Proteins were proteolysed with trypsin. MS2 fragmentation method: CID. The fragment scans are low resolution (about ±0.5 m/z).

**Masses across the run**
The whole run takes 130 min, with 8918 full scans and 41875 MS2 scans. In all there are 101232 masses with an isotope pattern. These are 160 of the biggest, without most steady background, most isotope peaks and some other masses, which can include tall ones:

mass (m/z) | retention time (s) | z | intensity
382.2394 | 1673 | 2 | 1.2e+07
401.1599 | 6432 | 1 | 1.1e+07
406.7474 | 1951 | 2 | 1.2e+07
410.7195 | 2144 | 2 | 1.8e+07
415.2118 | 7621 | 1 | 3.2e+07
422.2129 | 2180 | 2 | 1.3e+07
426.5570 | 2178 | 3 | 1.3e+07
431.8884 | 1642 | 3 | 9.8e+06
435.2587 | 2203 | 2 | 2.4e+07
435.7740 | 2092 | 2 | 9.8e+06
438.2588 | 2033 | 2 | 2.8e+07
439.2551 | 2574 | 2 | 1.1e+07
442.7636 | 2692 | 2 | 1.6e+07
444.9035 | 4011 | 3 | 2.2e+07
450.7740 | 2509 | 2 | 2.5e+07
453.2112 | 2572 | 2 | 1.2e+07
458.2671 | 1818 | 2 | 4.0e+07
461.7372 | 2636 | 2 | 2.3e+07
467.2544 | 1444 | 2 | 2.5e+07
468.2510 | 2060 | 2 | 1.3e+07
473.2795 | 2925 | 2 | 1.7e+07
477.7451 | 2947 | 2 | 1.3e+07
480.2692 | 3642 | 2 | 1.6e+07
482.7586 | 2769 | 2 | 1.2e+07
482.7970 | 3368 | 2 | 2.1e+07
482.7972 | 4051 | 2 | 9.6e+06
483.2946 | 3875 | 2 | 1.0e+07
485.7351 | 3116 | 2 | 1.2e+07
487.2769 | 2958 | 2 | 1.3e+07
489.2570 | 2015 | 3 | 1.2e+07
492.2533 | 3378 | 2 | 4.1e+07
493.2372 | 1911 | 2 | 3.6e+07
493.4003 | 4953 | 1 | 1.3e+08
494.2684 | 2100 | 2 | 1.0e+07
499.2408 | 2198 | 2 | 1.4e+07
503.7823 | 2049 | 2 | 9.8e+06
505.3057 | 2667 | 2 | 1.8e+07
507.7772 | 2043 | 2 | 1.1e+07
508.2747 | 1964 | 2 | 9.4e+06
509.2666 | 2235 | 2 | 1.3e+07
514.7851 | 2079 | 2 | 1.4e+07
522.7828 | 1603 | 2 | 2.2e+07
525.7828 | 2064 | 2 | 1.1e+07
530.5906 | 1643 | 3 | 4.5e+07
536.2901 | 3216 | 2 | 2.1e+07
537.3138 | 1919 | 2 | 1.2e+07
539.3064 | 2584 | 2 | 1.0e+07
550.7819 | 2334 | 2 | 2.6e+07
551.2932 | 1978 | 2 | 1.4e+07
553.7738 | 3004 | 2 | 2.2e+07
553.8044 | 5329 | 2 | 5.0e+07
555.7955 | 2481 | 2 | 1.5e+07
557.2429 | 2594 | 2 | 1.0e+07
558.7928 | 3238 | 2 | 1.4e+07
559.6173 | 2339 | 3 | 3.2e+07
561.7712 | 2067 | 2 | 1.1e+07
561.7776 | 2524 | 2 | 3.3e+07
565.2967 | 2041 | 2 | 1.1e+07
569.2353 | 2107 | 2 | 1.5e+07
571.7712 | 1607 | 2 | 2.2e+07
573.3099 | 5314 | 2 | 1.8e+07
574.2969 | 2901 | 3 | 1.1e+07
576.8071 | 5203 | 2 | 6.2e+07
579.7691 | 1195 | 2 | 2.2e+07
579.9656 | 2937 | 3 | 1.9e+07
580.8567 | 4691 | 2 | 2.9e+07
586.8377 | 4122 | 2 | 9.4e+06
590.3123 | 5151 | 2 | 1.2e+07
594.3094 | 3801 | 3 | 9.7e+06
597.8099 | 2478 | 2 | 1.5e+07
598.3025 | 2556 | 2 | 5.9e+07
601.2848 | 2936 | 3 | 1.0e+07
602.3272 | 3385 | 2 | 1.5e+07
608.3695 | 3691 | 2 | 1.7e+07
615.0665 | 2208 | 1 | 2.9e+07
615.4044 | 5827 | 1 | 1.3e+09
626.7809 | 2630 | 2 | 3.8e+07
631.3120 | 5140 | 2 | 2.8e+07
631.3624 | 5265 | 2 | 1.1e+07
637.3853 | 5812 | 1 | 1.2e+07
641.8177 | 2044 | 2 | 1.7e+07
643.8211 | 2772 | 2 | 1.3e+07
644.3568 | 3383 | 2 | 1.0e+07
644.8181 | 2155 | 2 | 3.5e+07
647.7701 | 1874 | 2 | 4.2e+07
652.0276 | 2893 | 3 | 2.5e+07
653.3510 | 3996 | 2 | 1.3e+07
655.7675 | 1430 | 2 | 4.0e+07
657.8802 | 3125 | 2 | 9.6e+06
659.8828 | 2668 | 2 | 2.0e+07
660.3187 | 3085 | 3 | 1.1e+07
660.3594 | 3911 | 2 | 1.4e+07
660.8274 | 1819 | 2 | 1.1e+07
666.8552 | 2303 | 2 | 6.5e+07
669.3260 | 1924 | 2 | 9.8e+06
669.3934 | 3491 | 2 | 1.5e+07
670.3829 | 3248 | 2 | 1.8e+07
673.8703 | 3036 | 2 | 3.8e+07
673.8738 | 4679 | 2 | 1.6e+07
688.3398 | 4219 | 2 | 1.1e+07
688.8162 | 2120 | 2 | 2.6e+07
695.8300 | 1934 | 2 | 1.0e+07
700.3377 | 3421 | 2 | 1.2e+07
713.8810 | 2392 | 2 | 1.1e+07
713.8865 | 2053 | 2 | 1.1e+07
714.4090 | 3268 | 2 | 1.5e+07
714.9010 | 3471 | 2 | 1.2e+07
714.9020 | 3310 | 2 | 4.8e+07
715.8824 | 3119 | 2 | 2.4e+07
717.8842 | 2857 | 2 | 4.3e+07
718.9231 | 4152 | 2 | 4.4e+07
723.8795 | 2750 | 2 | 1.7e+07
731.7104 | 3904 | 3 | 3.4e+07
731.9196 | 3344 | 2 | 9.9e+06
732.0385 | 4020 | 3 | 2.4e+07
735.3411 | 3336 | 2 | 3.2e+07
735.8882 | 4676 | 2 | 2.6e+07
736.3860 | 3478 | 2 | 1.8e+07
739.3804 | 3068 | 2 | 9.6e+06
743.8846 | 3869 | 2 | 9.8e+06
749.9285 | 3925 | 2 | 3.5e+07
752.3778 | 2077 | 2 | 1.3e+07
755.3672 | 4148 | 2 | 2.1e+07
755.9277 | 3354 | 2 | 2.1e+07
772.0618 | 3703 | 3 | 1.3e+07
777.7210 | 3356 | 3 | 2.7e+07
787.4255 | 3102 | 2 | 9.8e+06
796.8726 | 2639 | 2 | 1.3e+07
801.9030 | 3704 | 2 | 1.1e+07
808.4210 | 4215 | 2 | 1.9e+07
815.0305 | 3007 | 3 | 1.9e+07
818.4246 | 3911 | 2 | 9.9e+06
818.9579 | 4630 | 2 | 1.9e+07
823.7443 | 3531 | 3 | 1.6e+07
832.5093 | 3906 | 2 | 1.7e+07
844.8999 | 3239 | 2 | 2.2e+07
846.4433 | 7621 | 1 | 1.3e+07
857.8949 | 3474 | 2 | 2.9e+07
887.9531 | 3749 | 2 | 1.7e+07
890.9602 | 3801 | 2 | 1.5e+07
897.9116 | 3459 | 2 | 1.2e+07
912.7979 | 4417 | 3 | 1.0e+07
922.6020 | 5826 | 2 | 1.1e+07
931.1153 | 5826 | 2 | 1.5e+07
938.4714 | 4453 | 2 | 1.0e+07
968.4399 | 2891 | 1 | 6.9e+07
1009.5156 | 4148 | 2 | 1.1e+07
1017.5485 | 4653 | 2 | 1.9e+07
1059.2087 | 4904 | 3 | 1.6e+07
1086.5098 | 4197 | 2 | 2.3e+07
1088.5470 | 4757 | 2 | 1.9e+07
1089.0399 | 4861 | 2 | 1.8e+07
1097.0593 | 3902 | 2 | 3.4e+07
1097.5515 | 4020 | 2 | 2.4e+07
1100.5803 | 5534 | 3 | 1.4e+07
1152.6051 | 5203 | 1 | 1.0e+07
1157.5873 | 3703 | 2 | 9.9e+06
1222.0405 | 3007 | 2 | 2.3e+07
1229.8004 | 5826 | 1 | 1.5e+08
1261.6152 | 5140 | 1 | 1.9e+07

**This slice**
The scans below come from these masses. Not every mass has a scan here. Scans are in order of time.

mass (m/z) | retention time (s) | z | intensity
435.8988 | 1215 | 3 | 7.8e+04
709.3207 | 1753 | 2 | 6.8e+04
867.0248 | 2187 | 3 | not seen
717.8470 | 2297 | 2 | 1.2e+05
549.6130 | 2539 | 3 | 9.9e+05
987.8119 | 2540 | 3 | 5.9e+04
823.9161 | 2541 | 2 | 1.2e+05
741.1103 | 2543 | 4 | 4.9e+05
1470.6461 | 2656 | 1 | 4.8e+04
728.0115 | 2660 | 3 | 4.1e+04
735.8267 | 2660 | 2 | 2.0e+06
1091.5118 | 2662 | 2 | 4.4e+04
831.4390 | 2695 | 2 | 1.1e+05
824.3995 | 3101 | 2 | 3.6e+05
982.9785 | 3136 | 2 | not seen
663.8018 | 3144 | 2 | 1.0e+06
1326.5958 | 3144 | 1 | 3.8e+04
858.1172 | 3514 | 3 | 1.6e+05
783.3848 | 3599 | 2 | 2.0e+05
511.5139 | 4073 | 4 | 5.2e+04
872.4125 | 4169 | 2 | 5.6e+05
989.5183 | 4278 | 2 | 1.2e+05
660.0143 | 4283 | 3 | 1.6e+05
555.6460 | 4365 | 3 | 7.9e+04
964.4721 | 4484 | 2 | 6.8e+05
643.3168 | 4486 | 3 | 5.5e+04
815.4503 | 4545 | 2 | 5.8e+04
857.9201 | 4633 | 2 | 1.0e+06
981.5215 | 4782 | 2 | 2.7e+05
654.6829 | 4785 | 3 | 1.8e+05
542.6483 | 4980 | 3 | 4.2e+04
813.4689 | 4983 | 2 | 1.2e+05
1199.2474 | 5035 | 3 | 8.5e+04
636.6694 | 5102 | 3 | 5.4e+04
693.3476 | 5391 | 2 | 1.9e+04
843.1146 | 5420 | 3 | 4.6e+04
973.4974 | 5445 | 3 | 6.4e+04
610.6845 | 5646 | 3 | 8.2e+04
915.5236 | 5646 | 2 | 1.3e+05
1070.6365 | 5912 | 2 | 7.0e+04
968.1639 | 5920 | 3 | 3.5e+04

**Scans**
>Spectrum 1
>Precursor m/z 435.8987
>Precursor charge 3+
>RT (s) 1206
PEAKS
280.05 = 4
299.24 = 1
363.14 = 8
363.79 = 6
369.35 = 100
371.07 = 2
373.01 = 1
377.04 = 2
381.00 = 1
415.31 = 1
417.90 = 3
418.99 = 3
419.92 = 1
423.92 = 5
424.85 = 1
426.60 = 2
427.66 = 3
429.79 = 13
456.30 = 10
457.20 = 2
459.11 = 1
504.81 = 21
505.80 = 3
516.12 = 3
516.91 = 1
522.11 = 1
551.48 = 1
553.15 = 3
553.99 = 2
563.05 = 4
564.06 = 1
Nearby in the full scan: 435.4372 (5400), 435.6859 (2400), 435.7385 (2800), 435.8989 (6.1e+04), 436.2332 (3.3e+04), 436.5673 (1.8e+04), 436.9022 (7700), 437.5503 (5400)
Match: EAPPGEKPEPVR, 0.98
Explained peaks:
y6++ 363.14
y8++ 456.30
y9++ 504.81
y10+++ 369.35

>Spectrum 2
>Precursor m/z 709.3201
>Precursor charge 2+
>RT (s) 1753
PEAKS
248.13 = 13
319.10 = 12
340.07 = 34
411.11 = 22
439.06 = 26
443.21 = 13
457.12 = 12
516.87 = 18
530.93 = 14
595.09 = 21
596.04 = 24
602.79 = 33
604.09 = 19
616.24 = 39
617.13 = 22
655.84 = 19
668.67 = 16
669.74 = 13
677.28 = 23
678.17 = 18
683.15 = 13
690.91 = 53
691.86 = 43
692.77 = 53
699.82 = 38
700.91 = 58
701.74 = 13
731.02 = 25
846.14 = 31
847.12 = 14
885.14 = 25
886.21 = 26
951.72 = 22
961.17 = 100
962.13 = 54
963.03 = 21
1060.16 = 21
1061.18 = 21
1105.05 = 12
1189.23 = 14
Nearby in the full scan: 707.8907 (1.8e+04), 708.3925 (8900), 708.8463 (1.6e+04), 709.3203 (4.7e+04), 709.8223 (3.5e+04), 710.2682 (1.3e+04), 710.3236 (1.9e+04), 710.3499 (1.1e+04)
Match: EVEVDDDPAEATK, 0.99
Explained peaks:
y2 248.13
y3 319.10
y6 616.24
y7 731.02
y8 846.14
y9 961.17
y10 1060.16
y10++ 530.93
y11 1189.23
y11++ 595.09
b4 457.12
b3-H2O 340.07
b4-H2O 439.06
precursor-H2O++ 699.82
y8 13C 847.12
y9 13C 962.13

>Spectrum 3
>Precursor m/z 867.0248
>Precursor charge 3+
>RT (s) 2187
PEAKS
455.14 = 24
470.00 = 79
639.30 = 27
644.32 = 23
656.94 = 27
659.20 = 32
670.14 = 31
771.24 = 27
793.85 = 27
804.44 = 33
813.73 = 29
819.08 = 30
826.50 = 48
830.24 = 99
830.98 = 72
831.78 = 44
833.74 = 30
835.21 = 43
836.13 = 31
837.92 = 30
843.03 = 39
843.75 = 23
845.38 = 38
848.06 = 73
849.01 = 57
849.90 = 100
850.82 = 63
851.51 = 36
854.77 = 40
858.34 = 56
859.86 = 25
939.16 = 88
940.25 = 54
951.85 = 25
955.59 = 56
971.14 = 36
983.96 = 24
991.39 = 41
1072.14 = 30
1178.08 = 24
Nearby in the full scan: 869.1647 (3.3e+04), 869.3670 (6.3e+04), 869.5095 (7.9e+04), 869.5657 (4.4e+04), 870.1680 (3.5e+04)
Match: M[+15.9949]YQGAGGDMGGAMDDDAPTAGASGPGPK at M+1, 0.25 or MYQGAGGDM[+15.9949]GGAMDDDAPTAGASGPGPK at M+1, 0.25 or MYQGAGGDMGGAM[+15.9949]DDDAPTAGASGPGPK at M+1, 0.10
Same sequence; the site is what is uncertain.
Explained peaks (first sequence):
y5 455.14
y8 670.14
b17++ 830.24
b26++ 1178.08

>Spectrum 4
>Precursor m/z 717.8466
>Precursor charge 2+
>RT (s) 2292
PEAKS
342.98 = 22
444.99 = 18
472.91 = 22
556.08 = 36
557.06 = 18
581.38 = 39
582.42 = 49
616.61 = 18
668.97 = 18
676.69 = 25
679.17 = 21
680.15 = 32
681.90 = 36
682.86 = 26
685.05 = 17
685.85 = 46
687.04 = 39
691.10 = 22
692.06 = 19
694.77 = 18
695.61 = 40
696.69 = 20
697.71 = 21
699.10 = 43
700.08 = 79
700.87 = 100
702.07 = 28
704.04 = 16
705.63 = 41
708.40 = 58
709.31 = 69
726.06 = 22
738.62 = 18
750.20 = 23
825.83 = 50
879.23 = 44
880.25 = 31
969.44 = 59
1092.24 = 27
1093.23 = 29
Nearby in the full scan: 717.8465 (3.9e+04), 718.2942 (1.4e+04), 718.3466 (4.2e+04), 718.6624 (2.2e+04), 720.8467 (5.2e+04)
Match: NEVNVEAN[+0.9840]GGGFVK, 0.30
Explained peaks:
y7 679.17
y8 750.20
y9 879.23
y11 1092.24
b3 342.98
b5 556.08
b6 685.05
precursor-H2O++ 708.40
y9 13C 880.25

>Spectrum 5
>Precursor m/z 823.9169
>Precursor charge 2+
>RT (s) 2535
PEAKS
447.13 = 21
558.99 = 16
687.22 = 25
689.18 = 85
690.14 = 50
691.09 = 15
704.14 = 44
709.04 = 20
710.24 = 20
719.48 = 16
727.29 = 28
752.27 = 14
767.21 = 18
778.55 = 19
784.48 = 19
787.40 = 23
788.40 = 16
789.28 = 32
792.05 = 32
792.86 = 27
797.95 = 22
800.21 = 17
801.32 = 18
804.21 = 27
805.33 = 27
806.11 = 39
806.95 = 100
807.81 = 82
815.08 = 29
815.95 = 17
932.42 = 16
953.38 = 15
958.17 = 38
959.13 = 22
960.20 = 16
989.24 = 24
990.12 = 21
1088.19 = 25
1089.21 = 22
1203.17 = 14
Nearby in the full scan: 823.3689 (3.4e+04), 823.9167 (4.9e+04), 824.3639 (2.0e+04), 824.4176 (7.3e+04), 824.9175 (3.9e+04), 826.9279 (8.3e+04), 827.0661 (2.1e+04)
Match: LC[+57.0215]GIDVGKDPTALC[+57.0215]K, 0.99
Explained peaks:
y6 689.18
y7 804.21
y9 989.24
y14++ 767.21
b5 558.99
b9 958.17
y13++ or a7 687.22
y6 13C 690.14
b9 13C 959.13

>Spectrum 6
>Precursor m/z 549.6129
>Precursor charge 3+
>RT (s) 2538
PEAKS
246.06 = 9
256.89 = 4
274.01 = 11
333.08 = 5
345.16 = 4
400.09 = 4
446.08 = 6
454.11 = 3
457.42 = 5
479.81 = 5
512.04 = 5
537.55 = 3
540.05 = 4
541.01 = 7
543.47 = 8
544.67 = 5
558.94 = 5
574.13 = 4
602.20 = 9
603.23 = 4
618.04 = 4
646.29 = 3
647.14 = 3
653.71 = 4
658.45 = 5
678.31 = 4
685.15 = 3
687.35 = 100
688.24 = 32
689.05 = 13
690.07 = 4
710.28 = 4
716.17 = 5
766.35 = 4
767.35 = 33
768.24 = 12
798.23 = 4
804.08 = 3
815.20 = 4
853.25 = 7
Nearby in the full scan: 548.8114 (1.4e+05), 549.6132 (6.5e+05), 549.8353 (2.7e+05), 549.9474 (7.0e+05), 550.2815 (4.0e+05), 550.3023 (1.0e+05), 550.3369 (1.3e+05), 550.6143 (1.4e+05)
Same neutral mass as scan 5, at another charge and at about the same time. Recurring here: scan 5's b5, y7 and y14++.
Match: LC[+57.0215]GIDVGKDPTALC[+57.0215]K, 0.99
Explained peaks:
y7 804.08
y11++ 602.20
y13++ 687.35
y14++ 767.35
b2 274.01
b5 558.94
b9++ 479.81
y5-H2O 574.13
y4++ or a2 246.06
precursor-H2O+++ 543.47

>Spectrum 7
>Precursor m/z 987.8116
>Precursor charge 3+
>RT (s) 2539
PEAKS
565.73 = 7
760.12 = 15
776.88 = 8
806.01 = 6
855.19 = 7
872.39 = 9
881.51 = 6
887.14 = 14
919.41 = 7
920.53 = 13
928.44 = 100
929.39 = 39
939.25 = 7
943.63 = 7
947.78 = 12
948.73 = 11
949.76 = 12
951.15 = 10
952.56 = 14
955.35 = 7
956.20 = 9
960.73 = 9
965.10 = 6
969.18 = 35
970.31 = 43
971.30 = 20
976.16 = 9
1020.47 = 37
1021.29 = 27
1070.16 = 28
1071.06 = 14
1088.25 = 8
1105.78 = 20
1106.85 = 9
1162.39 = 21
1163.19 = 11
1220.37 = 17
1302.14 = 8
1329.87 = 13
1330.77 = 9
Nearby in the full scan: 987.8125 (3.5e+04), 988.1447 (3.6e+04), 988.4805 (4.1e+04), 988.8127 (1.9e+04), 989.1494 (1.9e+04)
Match: GGSTGYDNAVALPAGGRGDEEDLQKENIK, 0.90
Explained peaks:
y7 872.39
y17++ 928.44
y19++ 1020.47
y20++ 1070.16
y21++ 1105.78
y23++ 1220.37
y25+++ 887.14
y28+++ 969.18
b28+++ 939.25
y17-H2O++ 919.41

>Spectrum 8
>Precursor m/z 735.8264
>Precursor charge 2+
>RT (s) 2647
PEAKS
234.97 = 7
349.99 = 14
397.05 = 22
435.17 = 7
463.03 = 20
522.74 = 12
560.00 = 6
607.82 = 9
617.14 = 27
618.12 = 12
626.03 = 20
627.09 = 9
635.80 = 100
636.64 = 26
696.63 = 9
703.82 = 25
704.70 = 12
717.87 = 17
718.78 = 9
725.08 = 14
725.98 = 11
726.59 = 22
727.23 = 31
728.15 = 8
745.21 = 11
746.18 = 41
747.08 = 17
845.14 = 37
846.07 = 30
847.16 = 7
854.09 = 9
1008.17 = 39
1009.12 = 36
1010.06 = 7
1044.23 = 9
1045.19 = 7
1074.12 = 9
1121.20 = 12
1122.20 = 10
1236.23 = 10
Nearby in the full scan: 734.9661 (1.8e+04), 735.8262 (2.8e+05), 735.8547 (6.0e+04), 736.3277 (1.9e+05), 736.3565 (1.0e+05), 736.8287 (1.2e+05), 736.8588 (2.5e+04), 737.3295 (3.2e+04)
Match: M[+15.9949]SDLYVEGYSYK, 0.99
Explained peaks:
y3 397.05
y4 560.00
y5 617.14
y6 746.18
y7 845.14
y8 1008.17
y9 1121.20
y10 1236.23
b2 234.97
b3 349.99
b4 463.03
b5 626.03
b6 725.08
b7 854.09
b9 1074.12
a4 435.17
precursor-H2O++ 726.59
y5 13C 618.12
b5 13C 627.09
y6 13C 747.08
y9 13C 1122.20

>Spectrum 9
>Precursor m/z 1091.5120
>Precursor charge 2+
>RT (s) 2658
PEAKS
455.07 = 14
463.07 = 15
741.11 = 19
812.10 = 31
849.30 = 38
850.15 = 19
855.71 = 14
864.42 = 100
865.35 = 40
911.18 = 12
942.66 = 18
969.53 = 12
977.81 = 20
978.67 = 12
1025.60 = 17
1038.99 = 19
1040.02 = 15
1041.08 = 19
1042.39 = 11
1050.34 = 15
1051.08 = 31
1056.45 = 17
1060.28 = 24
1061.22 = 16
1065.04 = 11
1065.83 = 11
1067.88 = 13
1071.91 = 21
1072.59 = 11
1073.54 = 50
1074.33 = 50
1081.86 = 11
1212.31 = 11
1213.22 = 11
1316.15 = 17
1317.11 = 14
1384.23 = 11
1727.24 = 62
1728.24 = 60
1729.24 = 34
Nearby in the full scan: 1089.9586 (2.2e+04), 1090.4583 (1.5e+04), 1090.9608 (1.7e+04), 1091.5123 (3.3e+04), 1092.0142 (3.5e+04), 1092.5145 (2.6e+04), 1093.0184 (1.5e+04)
Match: QVAGVPENAGGYQVAYDSGSGR, 0.90
Explained peaks:
y5 463.07
y7 741.11
y8 812.10
y9 911.18
y10 1038.99
y13 1316.15
y17++ 864.42
y19++ 942.66
y20++ 977.81
b5 455.07
b9-NH3 849.30
b9-NH3 13C 850.15
y10 13C 1040.02
y13 13C 1317.11

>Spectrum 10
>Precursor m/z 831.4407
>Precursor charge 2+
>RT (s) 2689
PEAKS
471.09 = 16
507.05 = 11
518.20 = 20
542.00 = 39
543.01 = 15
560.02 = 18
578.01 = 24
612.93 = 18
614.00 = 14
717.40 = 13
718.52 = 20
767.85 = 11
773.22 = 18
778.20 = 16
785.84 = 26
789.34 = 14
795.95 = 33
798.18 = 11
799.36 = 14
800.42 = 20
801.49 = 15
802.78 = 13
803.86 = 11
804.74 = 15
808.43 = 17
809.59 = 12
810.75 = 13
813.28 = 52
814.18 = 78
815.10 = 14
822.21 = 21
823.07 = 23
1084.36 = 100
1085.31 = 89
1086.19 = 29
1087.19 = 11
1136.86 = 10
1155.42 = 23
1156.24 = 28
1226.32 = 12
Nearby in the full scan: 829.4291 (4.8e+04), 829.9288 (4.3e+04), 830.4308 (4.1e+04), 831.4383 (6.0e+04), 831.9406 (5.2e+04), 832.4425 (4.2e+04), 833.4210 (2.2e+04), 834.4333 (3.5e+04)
Match: SSSSSAAPITAAISVGQK, 0.45
Explained peaks:
y5 518.20
y8 773.22
y11 1084.36
y12 1155.42
y13 1226.32
b6 507.05
b7 578.01
b7-H2O 560.02
precursor-H2O++ 822.21

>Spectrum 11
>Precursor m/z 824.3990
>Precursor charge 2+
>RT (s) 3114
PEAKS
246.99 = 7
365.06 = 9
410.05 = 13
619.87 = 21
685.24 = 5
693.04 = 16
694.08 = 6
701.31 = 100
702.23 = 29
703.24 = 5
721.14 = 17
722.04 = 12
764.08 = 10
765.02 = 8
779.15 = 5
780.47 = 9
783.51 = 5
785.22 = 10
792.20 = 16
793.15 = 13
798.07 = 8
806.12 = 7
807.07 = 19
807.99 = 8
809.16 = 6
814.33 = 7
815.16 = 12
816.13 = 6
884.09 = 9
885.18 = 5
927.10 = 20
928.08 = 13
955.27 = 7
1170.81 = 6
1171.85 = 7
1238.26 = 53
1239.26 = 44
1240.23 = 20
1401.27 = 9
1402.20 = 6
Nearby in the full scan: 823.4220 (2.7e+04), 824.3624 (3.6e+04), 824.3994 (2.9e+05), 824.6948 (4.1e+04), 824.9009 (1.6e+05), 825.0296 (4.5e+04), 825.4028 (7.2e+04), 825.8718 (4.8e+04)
Match: VFYPTLYASESENK, 0.90
Explained peaks:
y6 693.04
y7 764.08
y8 927.10
y11 1238.26
y11++ 619.87
y12 1401.27
y12++ 701.31
b2 246.99
b3 410.05
b6 721.14
b7 884.09
b8 955.27
precursor-H2O++ 815.16
y6 13C 694.08
b7 13C 885.18
y8 13C 928.08
y11 13C 1239.26
y12 13C 1402.20

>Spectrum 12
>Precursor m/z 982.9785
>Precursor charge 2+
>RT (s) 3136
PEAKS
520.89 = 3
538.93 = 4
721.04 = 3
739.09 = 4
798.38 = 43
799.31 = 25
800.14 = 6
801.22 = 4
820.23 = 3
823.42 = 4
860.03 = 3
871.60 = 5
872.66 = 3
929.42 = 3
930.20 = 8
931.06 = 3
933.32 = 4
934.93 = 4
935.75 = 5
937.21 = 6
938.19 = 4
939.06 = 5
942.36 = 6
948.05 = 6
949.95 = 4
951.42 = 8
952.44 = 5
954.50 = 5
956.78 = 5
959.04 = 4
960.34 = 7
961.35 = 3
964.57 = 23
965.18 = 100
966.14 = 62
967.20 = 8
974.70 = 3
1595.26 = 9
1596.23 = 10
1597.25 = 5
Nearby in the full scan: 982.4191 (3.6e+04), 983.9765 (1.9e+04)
Match: VNGVPNC[+57.0215]GNYDLLTTTAR, 0.60
Explained peaks:
b8 798.38
b8 13C 799.31

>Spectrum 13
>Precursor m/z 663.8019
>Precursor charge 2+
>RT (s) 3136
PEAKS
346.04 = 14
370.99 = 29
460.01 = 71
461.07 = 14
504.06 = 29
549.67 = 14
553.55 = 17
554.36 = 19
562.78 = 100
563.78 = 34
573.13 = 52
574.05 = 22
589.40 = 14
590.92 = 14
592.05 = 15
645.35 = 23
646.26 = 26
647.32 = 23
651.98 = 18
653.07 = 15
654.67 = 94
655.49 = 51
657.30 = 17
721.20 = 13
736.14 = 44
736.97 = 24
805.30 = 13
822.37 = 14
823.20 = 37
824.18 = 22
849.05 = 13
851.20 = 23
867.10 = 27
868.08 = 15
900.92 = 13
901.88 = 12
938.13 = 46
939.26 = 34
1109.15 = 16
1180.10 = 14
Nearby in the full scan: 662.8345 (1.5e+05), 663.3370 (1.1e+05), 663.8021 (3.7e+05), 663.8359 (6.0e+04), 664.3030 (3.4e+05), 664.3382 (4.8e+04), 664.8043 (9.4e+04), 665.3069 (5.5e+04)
Match: DSWDSYLNQAK, 0.99
Explained peaks:
y3 346.04
y4 460.01
y5 573.13
y6 736.14
y7 823.20
y8 938.13
y9++ 562.78
b4 504.06
b5 590.92
b7 867.10
b9 1109.15
y9-H2O++ 553.55
b3-H2O 370.99
b7-H2O 849.05
precursor-H2O++ 654.67
y4 13C 461.07
y5 13C 574.05
y6 13C 736.97
y7 13C 824.18
b7 13C 868.08
y8 13C 939.26

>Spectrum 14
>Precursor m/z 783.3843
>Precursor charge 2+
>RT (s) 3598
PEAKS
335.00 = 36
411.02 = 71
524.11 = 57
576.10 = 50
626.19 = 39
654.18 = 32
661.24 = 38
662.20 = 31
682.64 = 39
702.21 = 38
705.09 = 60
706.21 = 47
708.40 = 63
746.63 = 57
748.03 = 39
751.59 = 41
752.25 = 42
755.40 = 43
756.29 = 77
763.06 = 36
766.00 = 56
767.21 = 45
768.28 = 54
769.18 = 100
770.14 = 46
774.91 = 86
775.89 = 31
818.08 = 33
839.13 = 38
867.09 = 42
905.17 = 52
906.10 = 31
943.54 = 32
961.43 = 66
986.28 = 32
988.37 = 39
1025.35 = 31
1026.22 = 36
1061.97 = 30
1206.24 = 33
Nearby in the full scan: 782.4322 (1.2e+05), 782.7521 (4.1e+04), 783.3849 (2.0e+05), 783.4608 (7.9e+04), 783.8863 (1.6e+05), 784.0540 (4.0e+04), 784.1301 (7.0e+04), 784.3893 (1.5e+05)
Match: LFVDDASLEQIC[+57.0215]R, 0.99
Explained peaks:
y2 335.00
y4 576.10
y5 705.09
y6 818.08
y7 905.17
y10 1206.24
b6 661.24
b7 748.03
y7 13C 906.10

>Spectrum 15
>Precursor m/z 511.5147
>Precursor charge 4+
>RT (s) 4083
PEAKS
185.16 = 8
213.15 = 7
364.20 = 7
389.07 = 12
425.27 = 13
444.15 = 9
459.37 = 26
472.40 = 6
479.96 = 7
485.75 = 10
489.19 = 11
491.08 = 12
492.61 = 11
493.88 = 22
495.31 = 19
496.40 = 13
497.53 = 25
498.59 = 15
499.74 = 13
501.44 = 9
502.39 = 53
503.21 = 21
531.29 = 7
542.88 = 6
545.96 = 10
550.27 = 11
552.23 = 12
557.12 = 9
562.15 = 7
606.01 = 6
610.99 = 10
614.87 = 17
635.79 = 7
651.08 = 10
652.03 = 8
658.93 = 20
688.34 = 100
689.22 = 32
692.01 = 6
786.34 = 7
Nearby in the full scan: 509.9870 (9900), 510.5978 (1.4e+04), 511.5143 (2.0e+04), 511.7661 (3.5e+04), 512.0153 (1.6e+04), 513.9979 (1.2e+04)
Match: no confident match

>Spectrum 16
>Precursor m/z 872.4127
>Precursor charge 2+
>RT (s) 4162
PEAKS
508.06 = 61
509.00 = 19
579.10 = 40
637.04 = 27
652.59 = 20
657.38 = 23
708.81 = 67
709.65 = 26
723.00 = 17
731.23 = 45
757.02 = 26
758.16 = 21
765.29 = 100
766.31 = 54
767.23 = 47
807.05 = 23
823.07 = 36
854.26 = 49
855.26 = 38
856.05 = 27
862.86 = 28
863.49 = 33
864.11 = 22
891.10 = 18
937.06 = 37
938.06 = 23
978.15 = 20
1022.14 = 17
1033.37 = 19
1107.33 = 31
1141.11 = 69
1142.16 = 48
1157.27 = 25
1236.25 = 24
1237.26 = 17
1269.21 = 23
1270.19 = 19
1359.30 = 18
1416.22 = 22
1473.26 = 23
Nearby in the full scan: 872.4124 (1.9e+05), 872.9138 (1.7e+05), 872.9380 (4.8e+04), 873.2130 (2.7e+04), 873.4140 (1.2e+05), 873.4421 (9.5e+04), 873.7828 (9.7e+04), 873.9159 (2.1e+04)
Match: TILFQGFNWESC[+57.0215]NK, 0.99
Explained peaks:
y4 508.06
y5 637.04
y6 823.07
y7 937.06
y9 1141.11
y10 1269.21
y11 1416.22
y11++ 708.81
y12++ 765.29
b7 807.05
b9 1107.33
b10 1236.25
precursor-H2O++ 863.49
y4 13C 509.00
y7 13C 938.06
y9 13C 1142.16
b10 13C 1237.26
y10 13C 1270.19

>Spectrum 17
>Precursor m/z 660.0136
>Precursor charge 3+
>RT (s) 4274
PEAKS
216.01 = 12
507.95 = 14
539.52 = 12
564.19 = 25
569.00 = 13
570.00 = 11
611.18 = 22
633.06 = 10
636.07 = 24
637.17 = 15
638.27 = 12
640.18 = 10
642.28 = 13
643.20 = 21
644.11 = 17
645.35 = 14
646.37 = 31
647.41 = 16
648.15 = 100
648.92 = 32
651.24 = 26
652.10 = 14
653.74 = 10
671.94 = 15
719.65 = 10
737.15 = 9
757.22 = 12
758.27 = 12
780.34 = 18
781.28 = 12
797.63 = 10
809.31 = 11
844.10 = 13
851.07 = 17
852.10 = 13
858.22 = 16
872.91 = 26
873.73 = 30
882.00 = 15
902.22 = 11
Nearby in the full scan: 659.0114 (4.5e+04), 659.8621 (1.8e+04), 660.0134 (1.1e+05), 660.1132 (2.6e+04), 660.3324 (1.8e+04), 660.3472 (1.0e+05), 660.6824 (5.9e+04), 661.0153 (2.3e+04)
Match: SQSVEIISGLLNTGM[+15.9949]SVAR, 0.90
Explained peaks:
y6 636.07
y7 737.15
y8 851.07
y10++ 539.52
y12++ 611.18
y17++ 882.00
b2 216.01
b7 757.22
b8 844.10
b11++ 564.19
b13++ 671.94
b18++ 902.22

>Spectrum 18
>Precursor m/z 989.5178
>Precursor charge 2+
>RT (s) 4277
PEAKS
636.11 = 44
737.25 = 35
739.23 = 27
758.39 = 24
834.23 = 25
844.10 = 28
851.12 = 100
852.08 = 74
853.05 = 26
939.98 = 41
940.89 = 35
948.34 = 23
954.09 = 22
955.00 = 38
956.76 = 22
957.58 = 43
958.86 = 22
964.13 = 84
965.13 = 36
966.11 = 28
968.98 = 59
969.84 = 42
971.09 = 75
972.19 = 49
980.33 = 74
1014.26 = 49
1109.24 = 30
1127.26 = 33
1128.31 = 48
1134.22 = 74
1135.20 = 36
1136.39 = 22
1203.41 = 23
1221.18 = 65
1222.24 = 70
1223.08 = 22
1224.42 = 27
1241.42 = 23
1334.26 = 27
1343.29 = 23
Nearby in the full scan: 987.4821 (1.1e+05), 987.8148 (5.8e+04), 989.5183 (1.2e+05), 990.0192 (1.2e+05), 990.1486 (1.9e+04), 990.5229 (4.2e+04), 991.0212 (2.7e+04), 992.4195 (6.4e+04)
The same neutral mass as scan 17, in a different charge state and at about the same time. The peaks in common include that scan's b8, y6, y7 and y8.
Match: SQSVEIISGLLNTGM[+15.9949]SVAR, 0.90
Explained peaks:
y6 636.11
y7 737.25
y8 851.12
y9 964.13
y11 1134.22
y12 1221.18
y13 1334.26
b8 844.10
b10 1014.26
b11 1127.26
b12 1241.42
y12-H2O 1203.41
b7-H2O 739.23
b11-H2O 1109.24
b12-NH3 1224.42
precursor-H2O++ 980.33
y9 13C 965.13
y11 13C 1135.20

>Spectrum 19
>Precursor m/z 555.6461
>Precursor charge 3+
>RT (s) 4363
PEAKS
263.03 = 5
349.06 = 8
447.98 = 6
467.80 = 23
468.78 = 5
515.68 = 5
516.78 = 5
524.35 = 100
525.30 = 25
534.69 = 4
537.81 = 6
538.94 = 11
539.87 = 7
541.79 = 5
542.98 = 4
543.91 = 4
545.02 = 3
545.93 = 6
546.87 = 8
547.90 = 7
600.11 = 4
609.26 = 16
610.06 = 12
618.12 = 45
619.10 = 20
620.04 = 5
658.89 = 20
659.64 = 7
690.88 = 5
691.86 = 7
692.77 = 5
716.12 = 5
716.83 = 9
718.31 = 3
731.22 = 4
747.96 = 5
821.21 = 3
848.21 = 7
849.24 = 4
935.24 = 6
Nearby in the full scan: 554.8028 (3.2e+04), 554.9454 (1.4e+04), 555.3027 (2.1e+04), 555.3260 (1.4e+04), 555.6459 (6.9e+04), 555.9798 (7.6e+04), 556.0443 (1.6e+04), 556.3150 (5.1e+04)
Match: NHVELVELLGIVDSK, 0.99
Explained peaks:
y3 349.06
y4 447.98
y6 618.12
y7 731.22
b7 821.21
b8++ 467.80
b9++ 524.35
b11++ 609.26
b12++ 658.89
b13++ 716.83
y6 13C 619.10

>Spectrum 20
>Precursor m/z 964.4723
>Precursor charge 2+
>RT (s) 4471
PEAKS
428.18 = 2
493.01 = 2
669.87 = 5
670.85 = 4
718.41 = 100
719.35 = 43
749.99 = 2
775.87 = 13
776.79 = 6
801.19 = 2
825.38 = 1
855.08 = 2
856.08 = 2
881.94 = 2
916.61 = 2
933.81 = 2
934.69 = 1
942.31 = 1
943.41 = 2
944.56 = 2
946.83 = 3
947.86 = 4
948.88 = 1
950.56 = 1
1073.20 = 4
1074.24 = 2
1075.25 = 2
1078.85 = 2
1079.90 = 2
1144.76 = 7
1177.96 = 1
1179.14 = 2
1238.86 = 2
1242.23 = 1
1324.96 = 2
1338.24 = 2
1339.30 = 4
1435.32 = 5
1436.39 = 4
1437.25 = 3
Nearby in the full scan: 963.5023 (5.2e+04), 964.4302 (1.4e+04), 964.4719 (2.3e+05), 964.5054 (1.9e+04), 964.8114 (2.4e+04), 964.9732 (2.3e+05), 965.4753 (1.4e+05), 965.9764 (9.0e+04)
Match: DYVDPPPAPLIDMDELK, 0.90
Explained peaks:
y6 749.99
y9 1073.20
y12 1338.24
y13 1435.32
y13++ 718.41
y14++ 775.87
b8 855.08
y9 13C 1074.24
y13 13C 1436.39

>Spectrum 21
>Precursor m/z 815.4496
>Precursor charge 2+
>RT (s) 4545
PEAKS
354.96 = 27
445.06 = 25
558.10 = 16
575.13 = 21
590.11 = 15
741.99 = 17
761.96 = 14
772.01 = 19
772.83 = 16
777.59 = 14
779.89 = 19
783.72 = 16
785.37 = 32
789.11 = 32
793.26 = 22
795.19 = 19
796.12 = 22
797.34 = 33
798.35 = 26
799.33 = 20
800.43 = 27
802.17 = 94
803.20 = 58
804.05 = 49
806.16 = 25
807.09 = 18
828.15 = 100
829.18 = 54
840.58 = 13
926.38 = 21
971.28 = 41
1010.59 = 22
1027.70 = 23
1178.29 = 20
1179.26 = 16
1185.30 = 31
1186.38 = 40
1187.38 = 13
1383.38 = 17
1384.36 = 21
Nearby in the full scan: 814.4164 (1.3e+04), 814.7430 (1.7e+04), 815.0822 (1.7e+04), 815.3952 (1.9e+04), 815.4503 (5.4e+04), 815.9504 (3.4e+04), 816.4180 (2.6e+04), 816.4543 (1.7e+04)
Match: KLVESTGIPFLPTPM, 0.45
Explained peaks:
y4 445.06
y5 558.10
y7 802.17
b8 828.15
b11 1185.30
b13 1383.38
precursor-H2O++ 806.16
y7 13C 803.20
b8 13C 829.18

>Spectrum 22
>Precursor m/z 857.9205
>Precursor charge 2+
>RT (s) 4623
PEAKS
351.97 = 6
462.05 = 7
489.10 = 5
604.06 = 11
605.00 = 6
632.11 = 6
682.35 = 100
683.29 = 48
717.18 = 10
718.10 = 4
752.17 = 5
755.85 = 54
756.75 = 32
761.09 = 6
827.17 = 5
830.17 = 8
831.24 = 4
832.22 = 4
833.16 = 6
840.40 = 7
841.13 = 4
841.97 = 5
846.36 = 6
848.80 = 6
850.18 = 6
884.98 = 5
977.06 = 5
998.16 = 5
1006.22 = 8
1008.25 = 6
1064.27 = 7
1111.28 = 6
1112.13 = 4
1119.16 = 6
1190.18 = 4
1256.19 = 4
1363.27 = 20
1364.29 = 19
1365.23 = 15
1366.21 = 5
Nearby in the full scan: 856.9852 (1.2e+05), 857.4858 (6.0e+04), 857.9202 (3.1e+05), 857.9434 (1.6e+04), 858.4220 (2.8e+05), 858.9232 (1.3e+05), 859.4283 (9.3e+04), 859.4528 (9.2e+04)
Match: GFFPSDSFLLDNVEK, 0.99
Explained peaks:
y5 604.06
y6 717.18
y7 830.17
y9 1064.27
y12 1363.27
y12++ 682.35
y13++ 755.85
b3 351.97
b9 998.16
b10 1111.28
precursor-H2O++ 848.80
y6 13C 718.10
y7 13C 831.24
b10 13C 1112.13
y12 13C 1364.29

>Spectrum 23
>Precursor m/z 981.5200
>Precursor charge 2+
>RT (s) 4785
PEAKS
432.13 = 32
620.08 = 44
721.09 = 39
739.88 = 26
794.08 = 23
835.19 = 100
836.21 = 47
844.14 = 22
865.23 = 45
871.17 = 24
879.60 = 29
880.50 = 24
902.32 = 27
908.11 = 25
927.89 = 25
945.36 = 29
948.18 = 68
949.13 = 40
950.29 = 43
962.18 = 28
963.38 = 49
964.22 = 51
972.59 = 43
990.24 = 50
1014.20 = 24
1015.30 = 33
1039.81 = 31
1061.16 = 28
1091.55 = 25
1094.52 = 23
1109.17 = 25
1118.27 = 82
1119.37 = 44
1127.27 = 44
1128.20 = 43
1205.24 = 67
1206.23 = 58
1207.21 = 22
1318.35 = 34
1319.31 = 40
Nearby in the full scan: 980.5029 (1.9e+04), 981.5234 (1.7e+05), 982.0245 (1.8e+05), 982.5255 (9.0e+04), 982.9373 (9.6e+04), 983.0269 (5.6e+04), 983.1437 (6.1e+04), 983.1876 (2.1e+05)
Compared with scan 17, the neutral mass is about 15.99 Da lighter. The peaks in common include that scan's b8. Moved by the same mass: that scan's y6 to 620.08, y7 to 721.09, y8 to 835.19.
Match: SQSVEIISGLLNTGMSVAR, 0.99
Explained peaks:
y4 432.13
y6 620.08
y7 721.09
y8 835.19
y9 948.18
y10 1061.16
y11 1118.27
y12 1205.24
y13 1318.35
b8 844.14
b10 1014.20
b11 1127.27
b11-H2O 1109.17
precursor-H2O++ 972.59
y8 13C 836.21
y9 13C 949.13
y11 13C 1119.37
y12 13C 1206.23

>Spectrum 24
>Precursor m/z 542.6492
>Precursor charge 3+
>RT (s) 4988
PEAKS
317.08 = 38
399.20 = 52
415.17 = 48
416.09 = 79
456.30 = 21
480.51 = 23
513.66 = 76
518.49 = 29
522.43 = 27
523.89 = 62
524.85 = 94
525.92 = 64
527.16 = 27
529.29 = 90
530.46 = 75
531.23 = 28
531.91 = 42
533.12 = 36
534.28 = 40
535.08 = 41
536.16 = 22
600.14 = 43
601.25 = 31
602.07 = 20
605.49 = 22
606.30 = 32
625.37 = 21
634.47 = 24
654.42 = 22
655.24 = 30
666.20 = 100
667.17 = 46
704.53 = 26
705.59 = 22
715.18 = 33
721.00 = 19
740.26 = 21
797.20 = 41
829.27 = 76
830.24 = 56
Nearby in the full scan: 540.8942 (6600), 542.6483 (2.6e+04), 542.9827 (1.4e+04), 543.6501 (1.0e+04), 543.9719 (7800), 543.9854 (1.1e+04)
Match: TPLIQLMNDALVVAK, 0.99
Explained peaks:
y3 317.08
y4 416.09
y5 529.29
y6 600.14
y7 715.18
y8 829.27
y8++ 415.17
y9++ 480.51
b6 666.20
b7 797.20
b7++ 399.20
b8++ 456.30
b9++ 513.66
b11++ 605.49
b12++ 655.24
b14++ 740.26
b6 13C 667.17

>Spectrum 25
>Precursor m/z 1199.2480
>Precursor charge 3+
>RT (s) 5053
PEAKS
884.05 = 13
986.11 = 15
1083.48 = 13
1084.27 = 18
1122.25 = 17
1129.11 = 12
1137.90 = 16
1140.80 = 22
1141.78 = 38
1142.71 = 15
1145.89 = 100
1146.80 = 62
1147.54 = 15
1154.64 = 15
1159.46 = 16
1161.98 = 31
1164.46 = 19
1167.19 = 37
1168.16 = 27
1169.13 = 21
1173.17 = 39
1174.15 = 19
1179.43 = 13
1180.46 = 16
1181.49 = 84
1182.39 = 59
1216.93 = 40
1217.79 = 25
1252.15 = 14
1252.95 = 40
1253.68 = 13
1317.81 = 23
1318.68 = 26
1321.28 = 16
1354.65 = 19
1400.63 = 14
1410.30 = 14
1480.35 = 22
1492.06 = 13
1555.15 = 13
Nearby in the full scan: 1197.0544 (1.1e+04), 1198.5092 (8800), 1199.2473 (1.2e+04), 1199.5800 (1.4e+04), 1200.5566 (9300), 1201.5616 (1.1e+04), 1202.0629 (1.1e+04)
Match: unassigned

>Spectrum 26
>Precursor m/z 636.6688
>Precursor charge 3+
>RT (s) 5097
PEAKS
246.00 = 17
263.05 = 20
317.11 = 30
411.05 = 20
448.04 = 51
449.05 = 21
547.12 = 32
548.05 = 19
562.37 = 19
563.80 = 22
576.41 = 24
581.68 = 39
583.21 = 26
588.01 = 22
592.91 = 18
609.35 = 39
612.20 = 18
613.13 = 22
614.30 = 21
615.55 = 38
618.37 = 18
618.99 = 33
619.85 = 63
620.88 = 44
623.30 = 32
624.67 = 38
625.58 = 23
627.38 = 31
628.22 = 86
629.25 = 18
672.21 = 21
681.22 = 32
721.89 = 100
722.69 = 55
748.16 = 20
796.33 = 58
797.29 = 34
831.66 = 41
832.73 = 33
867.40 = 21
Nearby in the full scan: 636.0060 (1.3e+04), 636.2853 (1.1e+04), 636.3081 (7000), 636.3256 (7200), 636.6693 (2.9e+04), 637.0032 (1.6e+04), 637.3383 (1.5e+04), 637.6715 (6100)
Match: AALSAM[+15.9949]ASVTEILSVMAAR, 0.90
Explained peaks:
y2 246.00
y3 317.11
y4 448.04
y5 547.12
y14++ 748.16
b12++ 581.68
b14++ 681.22
b16++ 796.33
b17++ 831.66
b18++ 867.40
b14-H2O++ 672.21
b15-H2O++ 721.89
y4 13C 449.05

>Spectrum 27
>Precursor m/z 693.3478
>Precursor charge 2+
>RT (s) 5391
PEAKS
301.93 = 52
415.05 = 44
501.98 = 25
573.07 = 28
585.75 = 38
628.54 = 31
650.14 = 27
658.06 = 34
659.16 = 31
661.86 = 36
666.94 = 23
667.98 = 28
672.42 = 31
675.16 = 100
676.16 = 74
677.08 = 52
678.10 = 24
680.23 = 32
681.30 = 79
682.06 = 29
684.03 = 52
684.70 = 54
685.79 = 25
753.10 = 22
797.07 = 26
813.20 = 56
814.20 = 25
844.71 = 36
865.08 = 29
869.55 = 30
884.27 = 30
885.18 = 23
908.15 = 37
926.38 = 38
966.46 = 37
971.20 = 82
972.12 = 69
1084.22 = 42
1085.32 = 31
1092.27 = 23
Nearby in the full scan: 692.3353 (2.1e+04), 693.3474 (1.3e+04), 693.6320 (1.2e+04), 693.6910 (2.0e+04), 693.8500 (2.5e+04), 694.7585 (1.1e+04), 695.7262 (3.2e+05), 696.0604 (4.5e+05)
Match: DWLSAYWLGFK, 0.98
Explained peaks:
y5 650.14
y6 813.20
y7 884.27
y8 971.20
y9 1084.22
b2 301.93
b3 415.05
b4 501.98
b5 573.07
b9 1092.27
precursor-H2O++ 684.03
y6 13C 814.20
y9 13C 1085.32

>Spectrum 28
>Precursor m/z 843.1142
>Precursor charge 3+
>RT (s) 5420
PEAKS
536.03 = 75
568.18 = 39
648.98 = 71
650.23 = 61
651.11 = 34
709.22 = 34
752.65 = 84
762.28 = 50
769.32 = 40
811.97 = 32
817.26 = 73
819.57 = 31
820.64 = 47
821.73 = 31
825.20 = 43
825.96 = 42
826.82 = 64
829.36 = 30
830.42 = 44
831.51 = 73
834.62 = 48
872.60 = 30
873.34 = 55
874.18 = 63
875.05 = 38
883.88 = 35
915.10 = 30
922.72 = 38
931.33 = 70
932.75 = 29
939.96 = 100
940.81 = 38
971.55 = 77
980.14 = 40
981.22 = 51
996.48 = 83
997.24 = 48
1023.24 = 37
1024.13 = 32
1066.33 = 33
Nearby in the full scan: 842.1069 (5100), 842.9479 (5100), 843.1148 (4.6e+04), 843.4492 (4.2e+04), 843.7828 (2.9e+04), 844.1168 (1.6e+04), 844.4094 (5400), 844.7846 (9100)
Match: ANVLGIVNLESPM[+15.9949]ALNLLLN[+0.9840]GC[+57.0215]GK, 0.85
Explained peaks:
y5 536.03
y6 648.98
y7 762.28
y13++ 709.22
y14++ 752.65
y15++ 817.26
b6 568.18
b16++ 826.82
b18++ 939.96
b19++ 996.48

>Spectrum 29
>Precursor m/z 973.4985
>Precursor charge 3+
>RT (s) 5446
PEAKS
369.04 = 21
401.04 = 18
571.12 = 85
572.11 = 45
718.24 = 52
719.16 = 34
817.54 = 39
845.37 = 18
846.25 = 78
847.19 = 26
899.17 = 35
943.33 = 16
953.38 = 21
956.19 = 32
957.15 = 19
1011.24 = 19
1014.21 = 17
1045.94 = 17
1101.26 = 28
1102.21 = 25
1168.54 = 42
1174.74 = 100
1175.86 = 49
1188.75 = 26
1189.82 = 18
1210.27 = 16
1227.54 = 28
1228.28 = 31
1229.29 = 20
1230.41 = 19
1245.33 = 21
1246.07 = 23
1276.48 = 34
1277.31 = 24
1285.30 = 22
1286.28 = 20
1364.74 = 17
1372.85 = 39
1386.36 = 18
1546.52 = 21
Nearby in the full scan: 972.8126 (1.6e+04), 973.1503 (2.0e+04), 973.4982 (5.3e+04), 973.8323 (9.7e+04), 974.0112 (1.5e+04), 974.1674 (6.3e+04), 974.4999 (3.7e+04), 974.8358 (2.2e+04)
Match: TATGVLGDLADTLGPSAGSM[+15.9949]IQQFPLWR, 0.90
Explained peaks:
y4 571.12
y5 718.24
y6 846.25
y14++ 817.54
y17++ 953.38
y19++ 1045.94
y22++ 1188.75
y23++ 1245.33
b10 899.17
b11 1014.21
b13 1228.28
b14 1285.30
b23++ 1101.26
b24++ 1174.74
b27++ 1372.85
y7-H2O 956.19
b13-H2O 1210.27
y6 13C 847.19
y7-H2O 13C 957.15
b13 13C 1229.29
b14 13C 1286.28

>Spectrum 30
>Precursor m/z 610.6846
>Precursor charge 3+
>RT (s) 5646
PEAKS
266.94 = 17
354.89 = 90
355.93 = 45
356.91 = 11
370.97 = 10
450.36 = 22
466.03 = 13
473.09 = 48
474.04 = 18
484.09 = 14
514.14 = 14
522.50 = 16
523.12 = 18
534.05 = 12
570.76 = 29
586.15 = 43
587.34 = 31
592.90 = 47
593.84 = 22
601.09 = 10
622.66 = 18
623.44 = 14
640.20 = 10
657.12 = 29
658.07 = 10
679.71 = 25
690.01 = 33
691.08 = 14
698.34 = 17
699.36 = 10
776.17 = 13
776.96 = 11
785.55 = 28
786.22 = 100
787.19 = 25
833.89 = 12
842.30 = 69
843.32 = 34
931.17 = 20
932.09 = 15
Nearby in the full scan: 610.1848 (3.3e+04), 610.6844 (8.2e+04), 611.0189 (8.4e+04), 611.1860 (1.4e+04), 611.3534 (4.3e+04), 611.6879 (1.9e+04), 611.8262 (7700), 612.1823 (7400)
Match: YDGVVGVLGAIEAINVLK, 0.99
Explained peaks:
y4 473.09
y5 586.15
y6 657.12
y7 786.22
y10++ 514.14
y11++ 570.76
y14++ 698.34
y16++ 776.17
y17++ 833.89
b5 534.05
b7 690.01
b10 931.17
b10++ 466.03
b11++ 522.50
b13++ 622.66
b16++ 785.55
b17++ 842.30
y4 13C 474.04
y6 13C 658.07
b7 13C 691.08
y7 13C 787.19

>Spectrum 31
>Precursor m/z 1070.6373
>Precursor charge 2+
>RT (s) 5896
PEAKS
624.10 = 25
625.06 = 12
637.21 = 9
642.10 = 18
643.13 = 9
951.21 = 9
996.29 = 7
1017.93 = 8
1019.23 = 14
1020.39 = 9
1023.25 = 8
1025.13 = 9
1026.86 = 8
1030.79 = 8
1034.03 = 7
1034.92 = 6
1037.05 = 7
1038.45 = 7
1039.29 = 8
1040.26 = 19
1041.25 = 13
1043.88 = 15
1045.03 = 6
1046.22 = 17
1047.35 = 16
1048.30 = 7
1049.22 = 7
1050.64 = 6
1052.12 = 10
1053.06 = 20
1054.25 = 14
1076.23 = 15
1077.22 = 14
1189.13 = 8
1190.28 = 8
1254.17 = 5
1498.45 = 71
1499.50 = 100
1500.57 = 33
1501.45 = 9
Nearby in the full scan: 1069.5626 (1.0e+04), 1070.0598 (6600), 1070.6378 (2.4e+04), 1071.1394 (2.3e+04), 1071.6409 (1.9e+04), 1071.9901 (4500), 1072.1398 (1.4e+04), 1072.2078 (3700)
Match: GLGVDTVPVLIGPVSYLLLSK, 0.50
Explained peaks:
y9 1019.23
y10 1076.23
y14 1498.45
b7 642.10
b10 951.21
b7-H2O 624.10
b11-H2O 1046.22
b7-H2O 13C 625.06
b7 13C 643.13
y9 13C 1020.39

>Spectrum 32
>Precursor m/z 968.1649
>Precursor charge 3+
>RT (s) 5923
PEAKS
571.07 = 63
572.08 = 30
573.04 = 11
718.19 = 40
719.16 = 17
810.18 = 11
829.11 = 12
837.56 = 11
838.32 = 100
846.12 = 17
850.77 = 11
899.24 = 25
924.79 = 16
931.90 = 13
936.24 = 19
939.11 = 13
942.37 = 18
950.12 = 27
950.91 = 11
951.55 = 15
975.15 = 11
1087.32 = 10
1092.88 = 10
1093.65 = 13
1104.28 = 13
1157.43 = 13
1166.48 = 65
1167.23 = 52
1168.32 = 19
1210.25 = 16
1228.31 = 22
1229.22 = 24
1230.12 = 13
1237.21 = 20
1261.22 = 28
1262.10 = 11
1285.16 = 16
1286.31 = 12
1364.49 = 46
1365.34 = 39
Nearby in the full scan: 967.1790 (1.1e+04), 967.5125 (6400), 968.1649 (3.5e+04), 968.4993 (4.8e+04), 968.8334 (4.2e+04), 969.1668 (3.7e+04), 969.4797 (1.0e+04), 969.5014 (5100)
Relative to scan 29, this peptide measures about 16.00 Da lighter. Recurring here: scan 29's b10, y4, y5 and y6. Shifted by that mass, divided by the ion's charge: that scan's b23++ to 1092.88, b24++ to 1166.48, b27++ to 1364.49, y23++ to 1237.21.
Match: TATGVLGDLADTLGPSAGSMIQQFPLWR, 0.90
Explained peaks:
y4 571.07
y5 718.19
y6 846.12
y15++ 838.32
y23++ 1237.21
b10 899.24
b23++ 1092.88
b24++ 1166.48
b27++ 1364.49
b9-H2O 810.18
b24-H2O++ 1157.43
y8 or a12 1087.32
y4 13C 572.08
y5 13C 719.16

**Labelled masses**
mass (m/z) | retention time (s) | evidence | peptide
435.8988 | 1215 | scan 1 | EAPPGEKPEPVR
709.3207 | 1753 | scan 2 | EVEVDDDPAEATK
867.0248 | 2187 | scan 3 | M[+15.9949]YQGAGGDMGGAMDDDAPTAGASGPGPK at M+1 (only a guess)
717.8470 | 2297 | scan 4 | NEVNVEAN[+0.9840]GGGFVK (only a guess)
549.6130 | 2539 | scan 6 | LC[+57.0215]GIDVGKDPTALC[+57.0215]K
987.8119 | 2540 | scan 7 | GGSTGYDNAVALPAGGRGDEEDLQKENIK
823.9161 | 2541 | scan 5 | LC[+57.0215]GIDVGKDPTALC[+57.0215]K
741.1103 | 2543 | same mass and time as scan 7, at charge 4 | GGSTGYDNAVALPAGGRGDEEDLQKENIK
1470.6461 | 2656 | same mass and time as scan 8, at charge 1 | M[+15.9949]SDLYVEGYSYK
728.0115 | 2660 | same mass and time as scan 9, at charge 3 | QVAGVPENAGGYQVAYDSGSGR
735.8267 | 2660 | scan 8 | M[+15.9949]SDLYVEGYSYK
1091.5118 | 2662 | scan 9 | QVAGVPENAGGYQVAYDSGSGR
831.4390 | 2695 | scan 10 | SSSSSAAPITAAISVGQK (only a guess)
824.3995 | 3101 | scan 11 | VFYPTLYASESENK
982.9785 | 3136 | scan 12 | VNGVPNC[+57.0215]GNYDLLTTTAR (uncertain)
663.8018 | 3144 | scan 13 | DSWDSYLNQAK
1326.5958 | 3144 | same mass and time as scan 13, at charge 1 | DSWDSYLNQAK
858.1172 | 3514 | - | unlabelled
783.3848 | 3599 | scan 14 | LFVDDASLEQIC[+57.0215]R
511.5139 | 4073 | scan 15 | unlabelled
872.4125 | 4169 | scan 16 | TILFQGFNWESC[+57.0215]NK
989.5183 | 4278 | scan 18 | SQSVEIISGLLNTGM[+15.9949]SVAR
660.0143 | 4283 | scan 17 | SQSVEIISGLLNTGM[+15.9949]SVAR
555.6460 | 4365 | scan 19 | NHVELVELLGIVDSK
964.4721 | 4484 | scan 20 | DYVDPPPAPLIDMDELK
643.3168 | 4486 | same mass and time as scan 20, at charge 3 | DYVDPPPAPLIDMDELK
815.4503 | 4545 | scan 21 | KLVESTGIPFLPTPM (only a guess)
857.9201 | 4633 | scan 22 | GFFPSDSFLLDNVEK
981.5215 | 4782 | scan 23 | SQSVEIISGLLNTGMSVAR
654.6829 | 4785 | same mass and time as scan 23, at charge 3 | SQSVEIISGLLNTGMSVAR
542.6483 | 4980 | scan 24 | TPLIQLMNDALVVAK
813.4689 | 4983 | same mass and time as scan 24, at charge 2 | TPLIQLMNDALVVAK
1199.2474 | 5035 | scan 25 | unlabelled
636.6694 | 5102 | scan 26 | AALSAM[+15.9949]ASVTEILSVMAAR
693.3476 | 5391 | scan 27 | DWLSAYWLGFK
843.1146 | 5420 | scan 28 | ANVLGIVNLESPM[+15.9949]ALNLLLN[+0.9840]GC[+57.0215]GK
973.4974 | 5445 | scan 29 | TATGVLGDLADTLGPSAGSM[+15.9949]IQQFPLWR
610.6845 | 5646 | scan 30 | YDGVVGVLGAIEAINVLK
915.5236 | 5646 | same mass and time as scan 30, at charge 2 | YDGVVGVLGAIEAINVLK
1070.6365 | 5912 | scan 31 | GLGVDTVPVLIGPVSYLLLSK (only a guess)
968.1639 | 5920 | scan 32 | TATGVLGDLADTLGPSAGSMIQQFPLWR